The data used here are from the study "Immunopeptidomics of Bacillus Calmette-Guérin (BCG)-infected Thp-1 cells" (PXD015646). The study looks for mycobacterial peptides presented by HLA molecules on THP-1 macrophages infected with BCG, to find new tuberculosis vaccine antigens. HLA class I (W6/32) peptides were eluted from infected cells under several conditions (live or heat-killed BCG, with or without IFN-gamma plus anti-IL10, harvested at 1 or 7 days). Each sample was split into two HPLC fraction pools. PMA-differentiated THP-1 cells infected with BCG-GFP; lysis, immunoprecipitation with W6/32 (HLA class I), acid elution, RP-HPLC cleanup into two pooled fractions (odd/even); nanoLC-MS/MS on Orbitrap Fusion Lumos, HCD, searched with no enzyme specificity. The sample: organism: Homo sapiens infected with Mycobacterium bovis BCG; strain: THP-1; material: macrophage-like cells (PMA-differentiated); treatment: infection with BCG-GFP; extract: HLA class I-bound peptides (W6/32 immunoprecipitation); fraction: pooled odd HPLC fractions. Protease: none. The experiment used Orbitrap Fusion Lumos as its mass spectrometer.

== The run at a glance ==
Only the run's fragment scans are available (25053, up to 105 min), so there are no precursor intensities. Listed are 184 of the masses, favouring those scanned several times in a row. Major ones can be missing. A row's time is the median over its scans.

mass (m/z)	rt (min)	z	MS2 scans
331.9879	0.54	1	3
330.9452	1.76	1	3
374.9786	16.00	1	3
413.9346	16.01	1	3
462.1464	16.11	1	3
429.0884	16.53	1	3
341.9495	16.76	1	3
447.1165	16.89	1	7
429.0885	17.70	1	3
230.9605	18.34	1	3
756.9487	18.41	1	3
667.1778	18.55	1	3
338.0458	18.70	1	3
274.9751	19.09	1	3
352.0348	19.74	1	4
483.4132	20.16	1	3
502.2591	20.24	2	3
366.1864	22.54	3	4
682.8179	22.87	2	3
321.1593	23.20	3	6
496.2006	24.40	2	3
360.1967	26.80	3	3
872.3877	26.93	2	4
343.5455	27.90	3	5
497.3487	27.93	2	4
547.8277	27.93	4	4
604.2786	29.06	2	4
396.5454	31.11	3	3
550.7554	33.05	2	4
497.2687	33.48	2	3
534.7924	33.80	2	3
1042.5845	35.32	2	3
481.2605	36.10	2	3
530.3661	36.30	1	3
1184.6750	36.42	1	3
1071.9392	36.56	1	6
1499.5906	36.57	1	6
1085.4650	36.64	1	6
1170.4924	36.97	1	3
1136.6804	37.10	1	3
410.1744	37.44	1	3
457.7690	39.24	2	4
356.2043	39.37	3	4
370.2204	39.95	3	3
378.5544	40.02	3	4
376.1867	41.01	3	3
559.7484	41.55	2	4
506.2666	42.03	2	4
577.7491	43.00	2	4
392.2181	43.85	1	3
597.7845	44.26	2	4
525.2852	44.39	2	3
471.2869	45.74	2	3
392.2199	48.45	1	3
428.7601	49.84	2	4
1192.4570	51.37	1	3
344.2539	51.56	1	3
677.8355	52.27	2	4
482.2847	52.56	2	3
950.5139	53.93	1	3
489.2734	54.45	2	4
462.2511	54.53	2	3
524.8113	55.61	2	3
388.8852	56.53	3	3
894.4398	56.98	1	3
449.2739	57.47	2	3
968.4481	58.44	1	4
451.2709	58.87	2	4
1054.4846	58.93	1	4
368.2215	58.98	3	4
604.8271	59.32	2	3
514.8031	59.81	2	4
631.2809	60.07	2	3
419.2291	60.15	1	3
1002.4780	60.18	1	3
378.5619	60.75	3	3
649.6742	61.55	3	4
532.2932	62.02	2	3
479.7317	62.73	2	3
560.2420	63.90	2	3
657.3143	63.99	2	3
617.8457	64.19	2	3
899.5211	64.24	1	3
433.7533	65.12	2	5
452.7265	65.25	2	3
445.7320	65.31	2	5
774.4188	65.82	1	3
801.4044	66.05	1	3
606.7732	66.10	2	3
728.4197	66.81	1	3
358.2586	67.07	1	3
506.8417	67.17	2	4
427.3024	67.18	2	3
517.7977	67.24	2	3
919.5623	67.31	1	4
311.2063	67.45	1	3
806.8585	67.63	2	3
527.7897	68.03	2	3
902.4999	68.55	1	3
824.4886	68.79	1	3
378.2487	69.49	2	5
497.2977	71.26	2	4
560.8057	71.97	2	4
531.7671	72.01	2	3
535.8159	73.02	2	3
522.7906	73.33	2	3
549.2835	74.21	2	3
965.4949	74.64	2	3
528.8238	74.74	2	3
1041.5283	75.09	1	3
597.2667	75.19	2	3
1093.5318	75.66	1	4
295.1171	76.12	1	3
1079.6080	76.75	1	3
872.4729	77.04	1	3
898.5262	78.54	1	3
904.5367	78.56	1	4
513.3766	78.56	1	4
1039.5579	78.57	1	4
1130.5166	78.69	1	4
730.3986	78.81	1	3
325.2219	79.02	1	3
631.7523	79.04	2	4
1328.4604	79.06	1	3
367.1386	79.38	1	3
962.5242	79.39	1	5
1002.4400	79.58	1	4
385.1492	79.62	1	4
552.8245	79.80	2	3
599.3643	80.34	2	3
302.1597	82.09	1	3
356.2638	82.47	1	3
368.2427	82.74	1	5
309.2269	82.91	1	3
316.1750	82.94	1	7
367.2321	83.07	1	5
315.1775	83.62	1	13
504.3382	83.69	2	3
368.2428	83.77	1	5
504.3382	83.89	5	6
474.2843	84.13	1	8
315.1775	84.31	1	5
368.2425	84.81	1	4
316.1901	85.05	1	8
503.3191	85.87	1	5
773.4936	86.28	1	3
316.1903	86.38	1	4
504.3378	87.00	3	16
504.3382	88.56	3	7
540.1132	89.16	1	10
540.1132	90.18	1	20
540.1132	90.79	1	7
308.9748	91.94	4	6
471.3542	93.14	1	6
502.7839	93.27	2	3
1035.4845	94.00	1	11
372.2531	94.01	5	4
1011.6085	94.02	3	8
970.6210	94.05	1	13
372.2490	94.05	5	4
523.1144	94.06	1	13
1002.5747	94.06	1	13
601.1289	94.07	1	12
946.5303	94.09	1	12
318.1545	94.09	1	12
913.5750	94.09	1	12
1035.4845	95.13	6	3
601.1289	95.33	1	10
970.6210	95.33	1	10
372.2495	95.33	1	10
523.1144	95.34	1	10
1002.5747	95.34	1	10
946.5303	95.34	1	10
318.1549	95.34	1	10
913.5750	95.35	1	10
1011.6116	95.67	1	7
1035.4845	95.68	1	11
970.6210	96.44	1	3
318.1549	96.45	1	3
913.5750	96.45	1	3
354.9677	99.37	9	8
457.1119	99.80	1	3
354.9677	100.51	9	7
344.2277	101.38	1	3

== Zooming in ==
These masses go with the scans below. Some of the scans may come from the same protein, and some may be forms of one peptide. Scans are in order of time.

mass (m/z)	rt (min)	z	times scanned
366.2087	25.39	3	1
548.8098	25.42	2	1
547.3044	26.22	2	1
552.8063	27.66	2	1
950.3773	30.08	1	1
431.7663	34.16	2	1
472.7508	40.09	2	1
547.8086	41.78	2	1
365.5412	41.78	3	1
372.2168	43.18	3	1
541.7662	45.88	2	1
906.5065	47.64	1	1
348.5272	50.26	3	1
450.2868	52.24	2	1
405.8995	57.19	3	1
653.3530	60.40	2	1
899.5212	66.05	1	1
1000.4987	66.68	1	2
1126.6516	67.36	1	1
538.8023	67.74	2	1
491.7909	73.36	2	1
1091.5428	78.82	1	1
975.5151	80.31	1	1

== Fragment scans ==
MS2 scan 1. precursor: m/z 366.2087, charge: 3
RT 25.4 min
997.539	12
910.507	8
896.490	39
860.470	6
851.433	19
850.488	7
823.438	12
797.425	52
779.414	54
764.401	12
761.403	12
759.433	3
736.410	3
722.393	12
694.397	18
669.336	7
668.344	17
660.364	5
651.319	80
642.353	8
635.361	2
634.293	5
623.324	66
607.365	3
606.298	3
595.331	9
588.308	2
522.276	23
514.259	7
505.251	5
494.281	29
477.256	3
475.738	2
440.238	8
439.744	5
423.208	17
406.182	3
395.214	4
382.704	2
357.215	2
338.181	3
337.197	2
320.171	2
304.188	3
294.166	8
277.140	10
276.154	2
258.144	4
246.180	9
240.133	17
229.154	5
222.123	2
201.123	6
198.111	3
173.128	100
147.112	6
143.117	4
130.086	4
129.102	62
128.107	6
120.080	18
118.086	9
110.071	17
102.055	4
Top candidate: HRTVEVEKV, 0.75; else SLHREVEKV, 0.15
The fragments do not clearly separate these candidates.
Identified fragments (first sequence): imm(E) (102.055); imm(H) (110.071); y1 (118.086); b3^2+ (198.111); y2-NH3 (229.154); y2 (246.180); b2-H2O (276.154); b2-NH3 (277.140); b2 (294.166); y3-H2O (357.215); b3 (395.214); b4-NH3 (477.256); b4 (494.281); a5 (595.331); b5-NH3 (606.298); b5 (623.324); a6 (694.397); b6 (722.393); a7 (823.438); b7 (851.433)

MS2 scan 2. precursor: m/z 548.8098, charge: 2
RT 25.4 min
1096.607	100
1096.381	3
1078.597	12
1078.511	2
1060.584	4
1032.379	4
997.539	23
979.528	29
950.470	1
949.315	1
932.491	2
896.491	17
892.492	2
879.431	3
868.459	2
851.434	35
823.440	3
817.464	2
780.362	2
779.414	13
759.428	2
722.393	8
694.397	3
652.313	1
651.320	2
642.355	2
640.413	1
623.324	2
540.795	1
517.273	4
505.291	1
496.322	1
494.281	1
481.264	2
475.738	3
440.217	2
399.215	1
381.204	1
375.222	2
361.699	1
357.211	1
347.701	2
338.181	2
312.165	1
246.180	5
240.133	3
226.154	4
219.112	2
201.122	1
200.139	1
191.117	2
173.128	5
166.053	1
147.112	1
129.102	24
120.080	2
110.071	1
Top candidate: SLHREVEKV, 0.99
From: Nuclear pore glycoprotein p62 (NUP62, P37198, Homo sapiens)
Identified fragments: imm(H) (110.071); a2 (173.128); b2 (201.122); y2 (246.180); b5^2+ (312.165); b3 (338.181); y3-H2O (357.211); b6^2+ (361.699); y3 (375.222); b8-H2O^2+ (481.264); b4 (494.281); y8^2+ (505.291); b5 (623.324); a6 (694.397); b6 (722.393); y6 (759.428); a7 (823.440); b7 (851.434); y7 (896.491); b8 (979.528); p (1096.607)

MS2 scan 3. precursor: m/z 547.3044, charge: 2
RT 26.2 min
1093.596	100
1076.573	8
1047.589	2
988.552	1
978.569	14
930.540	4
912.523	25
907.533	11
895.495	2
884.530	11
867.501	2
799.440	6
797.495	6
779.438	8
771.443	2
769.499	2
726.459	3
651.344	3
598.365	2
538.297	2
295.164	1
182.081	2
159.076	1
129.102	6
Top candidate: DAKKREALY, 0.99
From: N-lysine methyltransferase KMT5A (KMT5A, Q9NQR1, Homo sapiens)
Identified fragments: a2 (159.076); y1 (182.081); y2 (295.164); p-H2O^2+ (538.297); y5 (651.344); a7 (771.443); y6 (779.438); b7 (799.440); a8 (884.530); b8-NH3 (895.495); y7 (907.533); b8 (912.523); y8 (978.569); p (1093.596)

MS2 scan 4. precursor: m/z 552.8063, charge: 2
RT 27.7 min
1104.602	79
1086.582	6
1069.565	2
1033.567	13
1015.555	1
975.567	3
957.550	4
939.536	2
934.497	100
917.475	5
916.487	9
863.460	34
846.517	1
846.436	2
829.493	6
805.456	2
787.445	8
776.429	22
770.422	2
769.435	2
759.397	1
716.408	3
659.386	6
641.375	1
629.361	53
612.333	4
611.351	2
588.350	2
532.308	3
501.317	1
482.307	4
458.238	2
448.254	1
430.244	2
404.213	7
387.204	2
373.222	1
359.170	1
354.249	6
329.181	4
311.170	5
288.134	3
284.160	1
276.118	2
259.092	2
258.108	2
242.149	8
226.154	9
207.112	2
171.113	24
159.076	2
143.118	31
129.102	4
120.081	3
Top candidate: AVASFPKKQE, 0.99
From: Cytochrome c oxidase subunit 7A2, mitochondrial (COX7A2, P14406, Homo sapiens)
Identified fragments: imm(F) (120.081); a2 (143.118); int AS (159.076); b2 (171.113); int PK (226.154); b3 (242.149); y2-H2O (258.108); y2-NH3 (259.092); y2 (276.118); b4-H2O (311.170); b4 (329.181); int PKK (354.249); int FPK (373.222); y3 (404.213); b5-H2O (458.238); int PKKQ (482.307); int FPKK (501.317); y4 (532.308); y5-H2O (611.351); y5-NH3 (612.333); y5 (629.361); y6-NH3 (759.397); y6 (776.429); b8 (829.493); y7-NH3 (846.436); y7 (863.460); y8-H2O (916.487); y8-NH3 (917.475); y8 (934.497); b9-H2O (939.536); b9 (957.550); y9-H2O (1015.555); y9 (1033.567); p (1104.602)

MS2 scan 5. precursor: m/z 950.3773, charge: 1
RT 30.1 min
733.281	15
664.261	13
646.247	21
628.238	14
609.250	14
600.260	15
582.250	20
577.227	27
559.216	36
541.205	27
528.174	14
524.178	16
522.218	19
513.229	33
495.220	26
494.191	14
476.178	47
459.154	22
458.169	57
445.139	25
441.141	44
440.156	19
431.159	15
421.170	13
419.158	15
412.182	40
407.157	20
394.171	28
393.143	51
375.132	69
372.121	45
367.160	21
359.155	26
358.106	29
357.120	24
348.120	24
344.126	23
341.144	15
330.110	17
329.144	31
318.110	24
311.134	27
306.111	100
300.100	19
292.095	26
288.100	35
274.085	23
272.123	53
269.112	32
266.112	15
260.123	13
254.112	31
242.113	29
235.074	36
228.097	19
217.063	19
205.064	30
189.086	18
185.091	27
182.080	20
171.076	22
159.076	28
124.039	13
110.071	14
Top candidate: TGM[Oxidation]STTSSY, 0.99
From: Cyclin-K (CCNK, O75909, Homo sapiens)
Identified fragments: b2 (159.076); y1 (182.080); b3-CH4SO (242.113); y2 (269.112); int GM[Oxidation]S-H2O (274.085); int GM[Oxidation]S (292.095); b3 (306.111); b4-CH4SO (329.144); b4-H2O (375.132); b4 (393.143); b5-H2O (476.178); b5 (494.191); b6-H2O (577.227); b7-H2O (664.261)

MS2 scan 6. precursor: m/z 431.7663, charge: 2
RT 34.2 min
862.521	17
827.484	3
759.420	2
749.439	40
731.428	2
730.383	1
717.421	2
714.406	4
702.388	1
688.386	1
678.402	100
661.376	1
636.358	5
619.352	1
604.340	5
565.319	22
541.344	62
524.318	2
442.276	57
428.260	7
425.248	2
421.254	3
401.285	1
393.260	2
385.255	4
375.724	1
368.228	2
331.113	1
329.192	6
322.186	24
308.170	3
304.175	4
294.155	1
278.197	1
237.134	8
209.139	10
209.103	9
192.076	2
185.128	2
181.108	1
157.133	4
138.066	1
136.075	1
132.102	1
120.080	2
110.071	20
Top candidate: LAHVGPRL, 0.99
From: Structure-specific endonuclease subunit SLX1 (SLX1A, Q9BQ83, Homo sapiens)
Identified fragments: imm(H) (110.071); y1 (132.102); a2 (157.133); int AH-CO (181.108); b2 (185.128); int AH (209.103); int HV-CO (209.139); int HV (237.134); int HVG (294.155); b3-H2O (304.175); int AHV (308.170); b3 (322.186); y3-NH3 (368.228); y3 (385.255); a4 (393.260); b4 (421.254); y4-NH3 (425.248); y4 (442.276); y5-NH3 (524.318); y5 (541.344); y6-NH3 (661.376); y6 (678.402); b7-NH3 (714.406); b7 (731.428); y7 (749.439); p (862.521)

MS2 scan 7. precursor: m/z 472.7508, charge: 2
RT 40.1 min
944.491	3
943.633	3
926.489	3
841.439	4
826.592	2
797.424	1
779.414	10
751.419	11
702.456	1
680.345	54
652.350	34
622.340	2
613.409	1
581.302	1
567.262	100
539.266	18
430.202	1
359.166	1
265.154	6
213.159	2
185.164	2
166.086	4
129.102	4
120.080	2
Top candidate: SDRAHIVF, 0.60; else SDRAHLVF, 0.40
These differ only by I and L, which have the same mass.
From: Adenylosuccinate synthetase isozyme 2 (ADSS2, P30520, Homo sapiens) (or a close relative)
Identified fragments (first sequence): imm(F) (120.080); y1 (166.086); int IV-CO (185.164); int IV (213.159); y2 (265.154); b3 (359.166); b4 (430.202); a5 (539.266); b5 (567.262); a6 (652.350); b6 (680.345); a7 (751.419); b7 (779.414); p (944.491)

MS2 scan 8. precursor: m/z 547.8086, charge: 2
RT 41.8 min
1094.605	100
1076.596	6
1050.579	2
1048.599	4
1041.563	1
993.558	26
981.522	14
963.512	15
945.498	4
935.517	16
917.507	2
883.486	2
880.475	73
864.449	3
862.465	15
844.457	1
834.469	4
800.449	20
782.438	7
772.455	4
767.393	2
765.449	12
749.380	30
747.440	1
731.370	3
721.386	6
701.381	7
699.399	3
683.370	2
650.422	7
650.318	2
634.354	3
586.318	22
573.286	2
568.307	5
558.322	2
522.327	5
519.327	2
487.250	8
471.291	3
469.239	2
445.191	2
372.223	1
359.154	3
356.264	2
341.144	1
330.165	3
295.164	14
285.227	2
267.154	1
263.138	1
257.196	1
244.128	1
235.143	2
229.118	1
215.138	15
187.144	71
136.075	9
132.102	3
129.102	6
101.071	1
Top candidate: TLDDKKVYL, 0.99
From: Coiled-coil domain-containing protein 93 (CCDC93, Q567U6, Homo sapiens)
Identified fragments: y1 (132.102); imm(Y) (136.075); a2 (187.144); b2 (215.138); int LD (229.118); int VY-CO (235.143); int DK (244.128); int KK (257.196); int VY (263.138); y2 (295.164); b3 (330.165); int KKV (356.264); int DDK (359.154); int DKK (372.223); b4 (445.191); int DKKV (471.291); int DDKK (487.250); int KKVY (519.327); y4 (522.327); b5 (573.286); y5 (650.422); b6-H2O (683.370); b6 (701.381); y6-H2O (747.440); y6 (765.449); a7 (772.455); b7-H2O (782.438); b7 (800.449); y7-H2O (862.465); y7 (880.475); a8 (935.517); b8-H2O (945.498); b8 (963.512); y8 (993.558); p (1094.605)

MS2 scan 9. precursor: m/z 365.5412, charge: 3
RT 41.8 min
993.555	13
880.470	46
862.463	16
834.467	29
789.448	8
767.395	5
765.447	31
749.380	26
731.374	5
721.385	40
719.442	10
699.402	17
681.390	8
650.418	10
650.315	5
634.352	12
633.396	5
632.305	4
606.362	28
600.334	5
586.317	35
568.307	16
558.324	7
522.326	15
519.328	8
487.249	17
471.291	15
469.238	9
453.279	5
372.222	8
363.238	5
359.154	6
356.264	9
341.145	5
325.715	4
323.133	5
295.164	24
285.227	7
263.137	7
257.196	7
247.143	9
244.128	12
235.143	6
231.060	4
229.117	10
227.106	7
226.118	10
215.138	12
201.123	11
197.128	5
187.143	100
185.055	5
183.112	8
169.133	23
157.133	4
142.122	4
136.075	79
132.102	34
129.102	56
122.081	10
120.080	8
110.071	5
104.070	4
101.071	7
Same neutral mass as scan 8, in a different charge state and at about the same time. Shared peaks include scan 8's b2, y1, y2, y4, y5, y6, y7 and y8.
Top candidate: TLDDKKVYL, 0.99
From: Coiled-coil domain-containing protein 93 (CCDC93, Q567U6, Homo sapiens)
Identified fragments: y1 (132.102); imm(Y) (136.075); a2 (187.143); b2-H2O (197.128); int LD-CO (201.123); b2 (215.138); int LD (229.117); int DD (231.060); int VY-CO (235.143); int DK (244.128); int KK (257.196); int VY (263.137); y2 (295.164); y5^2+ (325.715); int KKV (356.264); int DDK (359.154); int DKK (372.222); int DKKV (471.291); int DDKK (487.249); int KKVY (519.328); y4 (522.326); y5-NH3 (633.396); y5 (650.418); y6 (765.447); y7-H2O (862.463); y7 (880.470); y8 (993.555)

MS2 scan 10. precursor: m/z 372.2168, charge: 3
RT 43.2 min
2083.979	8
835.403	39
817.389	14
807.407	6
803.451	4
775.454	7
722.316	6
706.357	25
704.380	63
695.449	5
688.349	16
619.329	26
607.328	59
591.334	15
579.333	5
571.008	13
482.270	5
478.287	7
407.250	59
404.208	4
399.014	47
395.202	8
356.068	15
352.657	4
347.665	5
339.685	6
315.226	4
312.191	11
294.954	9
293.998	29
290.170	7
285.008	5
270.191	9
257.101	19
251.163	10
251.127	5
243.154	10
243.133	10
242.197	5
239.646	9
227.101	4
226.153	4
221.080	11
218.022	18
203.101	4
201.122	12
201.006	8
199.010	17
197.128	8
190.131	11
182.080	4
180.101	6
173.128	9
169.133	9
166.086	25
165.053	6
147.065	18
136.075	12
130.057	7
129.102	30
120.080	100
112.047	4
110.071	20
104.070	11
Top candidate: RIHATLLEY-[Amidated], 0.85; else another sequence or form, 0.15
From: Coiled-coil domain-containing protein 93 (CCDC93, Q567U6, Homo sapiens)
Identified fragments: imm(H) (110.071); imm(Y) (136.075); b4^2+ (239.646); a2 (242.197); b2 (270.191); b5^2+ (290.170); b3 (407.250); b4 (478.287); b5 (579.333)

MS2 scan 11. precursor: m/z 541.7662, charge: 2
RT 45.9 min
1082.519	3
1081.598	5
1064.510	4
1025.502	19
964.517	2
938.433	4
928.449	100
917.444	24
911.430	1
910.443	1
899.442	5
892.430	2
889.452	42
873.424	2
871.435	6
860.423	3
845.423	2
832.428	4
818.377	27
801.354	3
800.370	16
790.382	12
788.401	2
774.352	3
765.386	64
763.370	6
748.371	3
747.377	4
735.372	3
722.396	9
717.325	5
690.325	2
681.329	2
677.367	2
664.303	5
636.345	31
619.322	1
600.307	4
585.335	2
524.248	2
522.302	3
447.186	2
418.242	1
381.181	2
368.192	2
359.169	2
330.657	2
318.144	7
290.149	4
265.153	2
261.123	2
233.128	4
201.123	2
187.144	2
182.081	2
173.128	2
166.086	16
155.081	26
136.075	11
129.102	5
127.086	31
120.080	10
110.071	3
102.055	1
Top candidate: GPYENRTVF, 0.99
From: V-type proton ATPase subunit B, brain isoform (ATP6V1B2, P21281, Homo sapiens)
Identified fragments: imm(E) (102.055); imm(F) (120.080); a2 (127.086); imm(Y) (136.075); b2 (155.081); y1 (166.086); int TV-CO (173.128); int TV (201.123); int PY-CO (233.128); int PY (261.123); y2 (265.153); a3 (290.149); b3 (318.144); b6^2+ (359.169); b4 (447.186); y4 (522.302); y5-NH3 (619.322); y5 (636.345); b6 (717.325); y6-H2O (747.377); y6 (765.386); a7 (790.382); b7-H2O (800.370); b7-NH3 (801.354); b7 (818.377); a8 (889.452); b8-H2O (899.442); y7-H2O (910.443); y7-NH3 (911.430); b8 (917.444); y7 (928.449); y8 (1025.502); p (1082.519)

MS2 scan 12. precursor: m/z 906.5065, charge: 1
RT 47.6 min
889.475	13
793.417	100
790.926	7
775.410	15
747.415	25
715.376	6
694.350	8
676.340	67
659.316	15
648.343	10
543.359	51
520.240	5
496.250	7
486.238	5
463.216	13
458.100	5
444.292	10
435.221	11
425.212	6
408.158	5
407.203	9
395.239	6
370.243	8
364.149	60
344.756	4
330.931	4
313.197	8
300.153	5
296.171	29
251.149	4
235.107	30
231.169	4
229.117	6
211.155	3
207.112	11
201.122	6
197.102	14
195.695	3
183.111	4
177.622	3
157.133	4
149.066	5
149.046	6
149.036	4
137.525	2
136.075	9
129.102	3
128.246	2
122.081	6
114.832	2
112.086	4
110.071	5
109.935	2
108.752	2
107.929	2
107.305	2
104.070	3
Top candidate: YAEVGRVL, 0.99
From: Ankyrin repeat and KH domain-containing protein 1 (ANKHD1, Q8IWZ3, Homo sapiens) (or a close relative)
Identified fragments: imm(R-NH3) (112.086); imm(Y) (136.075); int EV-CO (201.122); a2 (207.112); int EV (229.117); y2 (231.169); b2 (235.107); int AEV (300.153); int VGR (313.197); b3 (364.149); a4 (435.221); y4 (444.292); b4 (463.216); b5 (520.240); y5 (543.359); a6 (648.343); b6-NH3 (659.316); b6 (676.340); a7 (747.415); b7 (775.410); p-NH3 (889.475)

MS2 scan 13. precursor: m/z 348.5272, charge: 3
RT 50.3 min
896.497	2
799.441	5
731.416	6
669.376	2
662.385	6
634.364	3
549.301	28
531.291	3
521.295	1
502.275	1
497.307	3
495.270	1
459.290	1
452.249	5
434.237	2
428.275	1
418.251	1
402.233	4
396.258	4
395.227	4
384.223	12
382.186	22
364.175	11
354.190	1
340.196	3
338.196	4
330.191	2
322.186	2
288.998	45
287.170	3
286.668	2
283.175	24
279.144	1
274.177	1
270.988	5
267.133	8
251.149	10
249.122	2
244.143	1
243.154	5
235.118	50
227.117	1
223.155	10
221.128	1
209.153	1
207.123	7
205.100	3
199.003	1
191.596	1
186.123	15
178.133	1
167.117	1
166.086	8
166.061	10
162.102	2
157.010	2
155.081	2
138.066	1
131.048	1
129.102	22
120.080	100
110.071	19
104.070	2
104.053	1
Top candidate: FPHLPGKTF, 0.99
From: Deubiquitinating protein VCPIP1 (VCPIP1, Q96JH7, Homo sapiens)
Identified fragments: imm(H) (110.071); imm(F) (120.080); int PG (155.081); y1 (166.086); int GK (186.123); b3^2+ (191.596); int PH-CO (207.123); int HL-CO (223.155); b2-H2O (227.117); int PH (235.118); y2-H2O (249.122); int HL (251.149); y2 (267.133); int PGK (283.175); int GKT (287.170); a3 (354.190); b3-H2O (364.175); b3 (382.186); int PGKT (384.223); y3 (395.227); int LPGK (396.258); y4-H2O (434.237); y4 (452.249); b4 (495.270); int PHLPG (502.275); y5-H2O (531.291); y5 (549.301); y6 (662.385); y7 (799.441); y8 (896.497)

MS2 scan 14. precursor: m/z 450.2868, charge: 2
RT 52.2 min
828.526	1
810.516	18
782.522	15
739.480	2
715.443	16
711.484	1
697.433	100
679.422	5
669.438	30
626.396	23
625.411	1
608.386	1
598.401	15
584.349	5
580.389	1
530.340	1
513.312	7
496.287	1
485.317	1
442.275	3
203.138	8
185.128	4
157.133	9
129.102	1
Top candidate: ALTRALALA, 0.99
From: Putative phospholipase B-like 2 (PLBD2, Q8NHP8, Homo sapiens)
Identified fragments: a2 (157.133); b2 (185.128); y2 (203.138); b4 (442.275); a5 (485.317); b5-NH3 (496.287); b5 (513.312); a6 (598.401); b6-H2O (608.386); b6 (626.396); a7 (669.438); b7-H2O (679.422); b7 (697.433); y7 (715.443); a8 (782.522); b8 (810.516); y8 (828.526)

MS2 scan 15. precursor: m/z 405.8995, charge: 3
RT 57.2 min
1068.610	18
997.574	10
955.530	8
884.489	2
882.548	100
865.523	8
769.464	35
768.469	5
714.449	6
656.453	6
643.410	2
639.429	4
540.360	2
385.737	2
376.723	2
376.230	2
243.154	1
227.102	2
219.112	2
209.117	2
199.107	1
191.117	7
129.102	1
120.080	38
Top candidate: FADPEVLRRL, 0.90
From: Ankyrin repeat and KH domain-containing protein 1 (ANKHD1, Q8IWZ3, Homo sapiens) (or a close relative)
Identified fragments: imm(F) (120.080); a2 (191.117); int PE-CO (199.107); b2 (219.112); int PE (227.102); y4-NH3 (540.360); y5-NH3 (639.429); y5 (656.453); y6-NH3 (768.469); y7-NH3 (865.523); y7 (882.548); y8 (997.574); y9 (1068.610)

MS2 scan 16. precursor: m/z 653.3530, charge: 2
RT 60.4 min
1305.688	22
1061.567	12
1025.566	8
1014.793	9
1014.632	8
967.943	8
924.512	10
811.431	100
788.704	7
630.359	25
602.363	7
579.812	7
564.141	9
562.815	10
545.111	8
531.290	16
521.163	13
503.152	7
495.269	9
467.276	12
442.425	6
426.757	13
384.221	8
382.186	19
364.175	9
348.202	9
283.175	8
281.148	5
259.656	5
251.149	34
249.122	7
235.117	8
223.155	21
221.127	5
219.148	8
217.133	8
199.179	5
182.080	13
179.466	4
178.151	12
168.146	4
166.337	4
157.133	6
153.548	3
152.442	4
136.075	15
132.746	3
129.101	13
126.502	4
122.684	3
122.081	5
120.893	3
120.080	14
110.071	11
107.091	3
Relative to scan 13, the neutral mass is about 262.13 Da heavier. Shared peaks include that scan's b3 and b4. Shifted by that mass: that scan's y5 to 811.431 (y7 here), y6 to 924.512 (y8 here), y7 to 1061.567 (y9 here).
Top candidate: FPHLPGKTFVY, 0.99
From: Deubiquitinating protein VCPIP1 (VCPIP1, Q96JH7, Homo sapiens)
Identified fragments: imm(H) (110.071); imm(F) (120.080); imm(Y) (136.075); y1 (182.080); a2 (217.133); int TF-CO (221.127); int HL-CO (223.155); int PH (235.117); int TF (249.122); int HL (251.149); y2 (281.148); int PGK (283.175); int PHL (348.202); b3-H2O (364.175); b3 (382.186); int PGKT (384.221); a4 (467.276); b4 (495.269); y9^2+ (531.290); b10^2+ (562.815); y10^2+ (579.812); int PGKTFV (630.359); y7 (811.431); y8 (924.512); y9 (1061.567); p (1305.688)

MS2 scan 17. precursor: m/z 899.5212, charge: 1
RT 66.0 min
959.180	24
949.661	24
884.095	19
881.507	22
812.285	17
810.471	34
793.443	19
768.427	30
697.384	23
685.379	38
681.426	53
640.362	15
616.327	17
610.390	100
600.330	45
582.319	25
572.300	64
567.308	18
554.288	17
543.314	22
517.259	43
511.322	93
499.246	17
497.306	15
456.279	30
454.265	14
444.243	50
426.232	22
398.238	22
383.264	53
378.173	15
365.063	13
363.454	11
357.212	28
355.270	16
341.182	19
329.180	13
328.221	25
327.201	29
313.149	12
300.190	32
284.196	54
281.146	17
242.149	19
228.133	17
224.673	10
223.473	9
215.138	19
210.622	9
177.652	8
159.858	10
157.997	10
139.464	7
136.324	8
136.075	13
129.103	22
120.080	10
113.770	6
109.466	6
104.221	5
Top candidate: TLIQSGPAL, 0.99
From: Nuclear receptor coactivator 5 (NCOA5, Q9HCD5, Homo sapiens)
Identified fragments: b2 (215.138); y3 (300.190); int SGPA (313.149); b3 (328.221); int IQS (329.180); y4 (357.212); y5-H2O (426.232); y5 (444.243); b4 (456.279); b5 (543.314); y6-H2O (554.288); y6 (572.300); b6-H2O (582.319); b6 (600.330); y7 (685.379); b7 (697.384); b8 (768.427); p-H2O (881.507)

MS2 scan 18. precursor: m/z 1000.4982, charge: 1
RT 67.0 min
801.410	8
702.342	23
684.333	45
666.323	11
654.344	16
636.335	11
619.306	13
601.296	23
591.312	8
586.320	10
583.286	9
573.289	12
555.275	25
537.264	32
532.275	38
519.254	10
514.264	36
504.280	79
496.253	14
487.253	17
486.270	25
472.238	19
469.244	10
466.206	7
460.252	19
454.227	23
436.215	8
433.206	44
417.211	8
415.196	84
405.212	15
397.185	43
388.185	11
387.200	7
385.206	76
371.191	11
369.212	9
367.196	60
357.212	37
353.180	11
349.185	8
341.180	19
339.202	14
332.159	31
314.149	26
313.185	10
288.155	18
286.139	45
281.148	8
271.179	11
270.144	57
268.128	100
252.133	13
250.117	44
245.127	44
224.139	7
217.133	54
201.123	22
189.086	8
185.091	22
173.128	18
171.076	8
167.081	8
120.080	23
Top candidate: FPSTVSTVY, 0.99
From: Cytoplasmic tRNA 2-thiolation protein 2 (CTU2, Q2VPK5, Homo sapiens)
Identified fragments: imm(F) (120.080); a2 (217.133); b2 (245.127); int PST-H2O (268.128); int STV-H2O (270.144); y2 (281.148); int PST (286.139); int STV (288.155); b3 (332.159); int PSTV (385.206); a4 (405.212); b4-H2O (415.196); b4 (433.206); int PSTVS (472.238); a5 (504.280); b5-H2O (514.264); b5 (532.275); int PSTVST (573.289); a6 (591.312); b6-H2O (601.296); b6 (619.306); b7-H2O (702.342); b8-H2O (801.410)

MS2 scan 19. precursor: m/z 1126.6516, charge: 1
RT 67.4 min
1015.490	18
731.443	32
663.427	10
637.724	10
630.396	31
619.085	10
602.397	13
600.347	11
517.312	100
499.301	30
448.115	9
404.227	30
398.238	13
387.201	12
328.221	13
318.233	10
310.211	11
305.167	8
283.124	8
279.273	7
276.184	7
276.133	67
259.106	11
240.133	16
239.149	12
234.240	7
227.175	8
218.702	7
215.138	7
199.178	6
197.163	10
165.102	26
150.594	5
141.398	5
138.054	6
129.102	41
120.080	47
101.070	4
Top candidate: FQKILTLTY, 0.99
From: Signal recognition particle receptor subunit alpha (SRPRA, P08240, Homo sapiens)
Identified fragments: imm(Q) (101.070); imm(F) (120.080); int IL-CO (199.178); int LT (215.138); int IL (227.175); b2 (276.133); int ILT-H2O (310.211); int ILT (328.221); b3 (404.227); b4-H2O (499.301); b4 (517.312); a5 (602.397); b5 (630.396); b6 (731.443)

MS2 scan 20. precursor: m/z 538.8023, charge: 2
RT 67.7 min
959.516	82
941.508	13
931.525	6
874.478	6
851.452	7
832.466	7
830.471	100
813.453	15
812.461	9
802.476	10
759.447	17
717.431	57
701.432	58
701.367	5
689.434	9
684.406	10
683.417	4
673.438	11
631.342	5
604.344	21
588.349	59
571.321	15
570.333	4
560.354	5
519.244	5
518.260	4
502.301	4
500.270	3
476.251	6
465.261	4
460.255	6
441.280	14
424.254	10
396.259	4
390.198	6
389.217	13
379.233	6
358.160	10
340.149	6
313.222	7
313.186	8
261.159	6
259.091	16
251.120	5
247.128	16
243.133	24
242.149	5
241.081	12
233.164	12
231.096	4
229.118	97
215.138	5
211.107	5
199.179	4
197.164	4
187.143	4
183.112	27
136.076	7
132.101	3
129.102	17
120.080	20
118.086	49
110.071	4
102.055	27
Top candidate: KALQFLEEV, 0.99
From: T-complex protein 1 subunit zeta (CCT6A, P40227, Homo sapiens)
Identified fragments: imm(E) (102.055); y1 (118.086); imm(F) (120.080); b2-NH3 (183.112); int LE-CO (215.138); y2-H2O (229.118); int EE-CO (231.096); int FL-CO (233.164); int EE-H2O (241.081); int LQ (242.149); int LE (243.133); y2 (247.128); int EE (259.091); int FL (261.159); int ALQ (313.186); b3 (313.222); y3-H2O (358.160); int LQF (389.217); int FLE (390.198); b4-NH3 (424.254); b4 (441.280); int ALQF (460.255); int LQFL (502.301); int QFLE (518.260); int FLEE (519.244); a5 (560.354); b5-H2O (570.333); b5-NH3 (571.321); b5 (588.349); a6 (673.438); b6-H2O (683.417); b6-NH3 (684.406); b6 (701.432); a7 (802.476); b7-H2O (812.461); b7-NH3 (813.453); b7 (830.471); a8 (931.525); b8-H2O (941.508); b8 (959.516)

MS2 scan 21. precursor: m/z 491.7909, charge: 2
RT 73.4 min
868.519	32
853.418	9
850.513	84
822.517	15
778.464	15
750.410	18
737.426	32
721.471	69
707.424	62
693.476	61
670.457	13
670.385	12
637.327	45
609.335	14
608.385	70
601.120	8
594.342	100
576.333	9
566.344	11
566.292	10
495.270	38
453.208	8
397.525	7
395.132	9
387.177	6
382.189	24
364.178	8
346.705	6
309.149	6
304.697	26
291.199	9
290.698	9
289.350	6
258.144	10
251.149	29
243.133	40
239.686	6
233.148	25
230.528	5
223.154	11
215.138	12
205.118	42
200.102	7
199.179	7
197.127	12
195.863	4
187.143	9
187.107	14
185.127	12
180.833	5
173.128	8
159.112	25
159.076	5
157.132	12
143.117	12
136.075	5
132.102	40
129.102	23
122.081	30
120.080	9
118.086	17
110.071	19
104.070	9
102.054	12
Top candidate: HLMIVIASV, 0.99
From: Msx2-interacting protein (SPEN, Q96T58, Homo sapiens)
Identified fragments: imm(H) (110.071); y1 (118.086); y2-H2O (187.107); y2 (205.118); a2 (223.154); b2 (251.149); y3-H2O (258.144); b3-H2O (364.178); b3 (382.189); b4 (495.270); a5 (566.344); b5-H2O (576.333); b5 (594.342); b6 (707.424); b7 (778.464)
Further peaks fit a co-eluting peptide: HLSDLALTL [z=2] - y1 (132.102); y2 (233.148); b4 (453.208); b5 (566.292); b6 (637.327); b7 (750.410)

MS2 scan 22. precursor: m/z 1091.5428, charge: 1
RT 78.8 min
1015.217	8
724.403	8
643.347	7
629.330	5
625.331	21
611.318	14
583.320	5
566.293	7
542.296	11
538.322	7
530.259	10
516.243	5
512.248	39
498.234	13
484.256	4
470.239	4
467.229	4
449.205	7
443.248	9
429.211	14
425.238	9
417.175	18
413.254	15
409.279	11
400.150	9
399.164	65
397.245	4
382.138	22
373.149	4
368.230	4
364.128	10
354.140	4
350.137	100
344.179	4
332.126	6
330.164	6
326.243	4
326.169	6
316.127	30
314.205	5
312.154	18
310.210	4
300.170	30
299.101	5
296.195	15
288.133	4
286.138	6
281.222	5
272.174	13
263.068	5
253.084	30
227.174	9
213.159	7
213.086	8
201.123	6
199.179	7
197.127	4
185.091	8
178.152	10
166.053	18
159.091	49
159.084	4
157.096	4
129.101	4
Top candidate: ILWETVPSM[Oxidation], 0.99
From: Fibronectin type III domain-containing protein 3B (FNDC3B, Q53EP0, Homo sapiens)
Identified fragments: imm(W) (159.091); y1 (166.053); a2 (199.179); b2 (227.174); y2 (253.084); y3-CH4SO (286.138); int ETV-H2O (312.154); int ETV (330.164); y3-H2O (332.126); y3 (350.137); int WET-H2O (399.164); b3 (413.254); int WET (417.175); int LWE (429.211); y4 (449.205); int WETV (516.243); int LWET (530.259); b4 (542.296); b5-H2O (625.331); b5 (643.347); b6-H2O (724.403)

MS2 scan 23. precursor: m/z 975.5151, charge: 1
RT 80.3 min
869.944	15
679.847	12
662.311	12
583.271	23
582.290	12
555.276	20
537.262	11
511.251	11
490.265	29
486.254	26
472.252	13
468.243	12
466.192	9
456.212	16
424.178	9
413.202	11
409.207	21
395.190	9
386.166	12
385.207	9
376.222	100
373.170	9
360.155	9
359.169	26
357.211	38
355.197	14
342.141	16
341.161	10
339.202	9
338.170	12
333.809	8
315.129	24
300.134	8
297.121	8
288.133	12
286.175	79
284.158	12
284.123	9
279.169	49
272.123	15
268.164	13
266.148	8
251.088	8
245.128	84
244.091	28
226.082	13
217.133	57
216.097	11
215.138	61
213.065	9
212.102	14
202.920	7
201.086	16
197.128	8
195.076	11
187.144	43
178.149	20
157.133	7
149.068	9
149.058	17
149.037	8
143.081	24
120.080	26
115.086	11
Top candidate: TLAAENPFL, 0.99
From: Protein kinase C delta type (PRKCD, Q05655, Homo sapiens)
Identified fragments: imm(F) (120.080); a2 (187.144); b2 (215.138); int AAE (272.123); y2 (279.169); b3 (286.175); int AEN-H2O (297.121); int AEN (315.129); b4-H2O (339.202); b4 (357.211); int NPF (359.169); y3 (376.222); int LAAE (385.207); int AAEN (386.166); b5-H2O (468.243); y4-H2O (472.252); b5 (486.254); y4 (490.265); b6-H2O (582.290); b6-NH3 (583.271)

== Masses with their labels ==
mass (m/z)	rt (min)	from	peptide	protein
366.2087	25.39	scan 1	HRTVEVEKV (uncertain)	-
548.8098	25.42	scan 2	SLHREVEKV	NUP62
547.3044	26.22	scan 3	DAKKREALY	KMT5A
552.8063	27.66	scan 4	AVASFPKKQE	COX7A2
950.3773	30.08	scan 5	TGM[Oxidation]STTSSY	CCNK
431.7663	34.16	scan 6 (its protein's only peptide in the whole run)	LAHVGPRL	SLX1A (rests on one peptide)
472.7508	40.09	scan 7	SDRAHIVF (I or L uncertain)	ADSS2 (or a close relative)
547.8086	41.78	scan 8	TLDDKKVYL	CCDC93
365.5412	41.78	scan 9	TLDDKKVYL	CCDC93
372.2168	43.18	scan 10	RIHATLLEY-[Amidated]	CCDC93
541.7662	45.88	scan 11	GPYENRTVF	ATP6V1B2
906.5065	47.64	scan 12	YAEVGRVL	ANKHD1 (or a close relative)
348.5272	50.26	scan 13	FPHLPGKTF	VCPIP1
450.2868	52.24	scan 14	ALTRALALA	PLBD2
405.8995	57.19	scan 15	FADPEVLRRL	ANKHD1 (or a close relative)
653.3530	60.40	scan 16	FPHLPGKTFVY	VCPIP1
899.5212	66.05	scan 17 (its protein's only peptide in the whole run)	TLIQSGPAL	NCOA5 (rests on one peptide)
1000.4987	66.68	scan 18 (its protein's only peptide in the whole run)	FPSTVSTVY	CTU2 (rests on one peptide)
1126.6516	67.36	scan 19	FQKILTLTY	SRPRA
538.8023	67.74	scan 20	KALQFLEEV	CCT6A
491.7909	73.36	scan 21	HLMIVIASV	SPEN
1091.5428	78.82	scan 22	ILWETVPSM[Oxidation]	FNDC3B
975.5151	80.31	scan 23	TLAAENPFL	PRKCD

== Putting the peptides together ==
- Scans 8, 9 and 10: 2 peptides of Coiled-coil domain-containing protein 93 (CCDC93, Q567U6, Homo sapiens). These scans cover residues 197-205 and 524-532 of its 631 residues.
- Scans 12 and 15: 2 peptides of Ankyrin repeat and KH domain-containing protein 1 (ANKHD1, Q8IWZ3, Homo sapiens). These scans cover residues 166-175 and 1269-1276 of its 2542 residues. Each could also come from a close relative.
- Scans 13 and 16: 2 peptides of Deubiquitinating protein VCPIP1 (VCPIP1, Q96JH7, Homo sapiens). These scans cover residues 942-952 of its 1222 residues.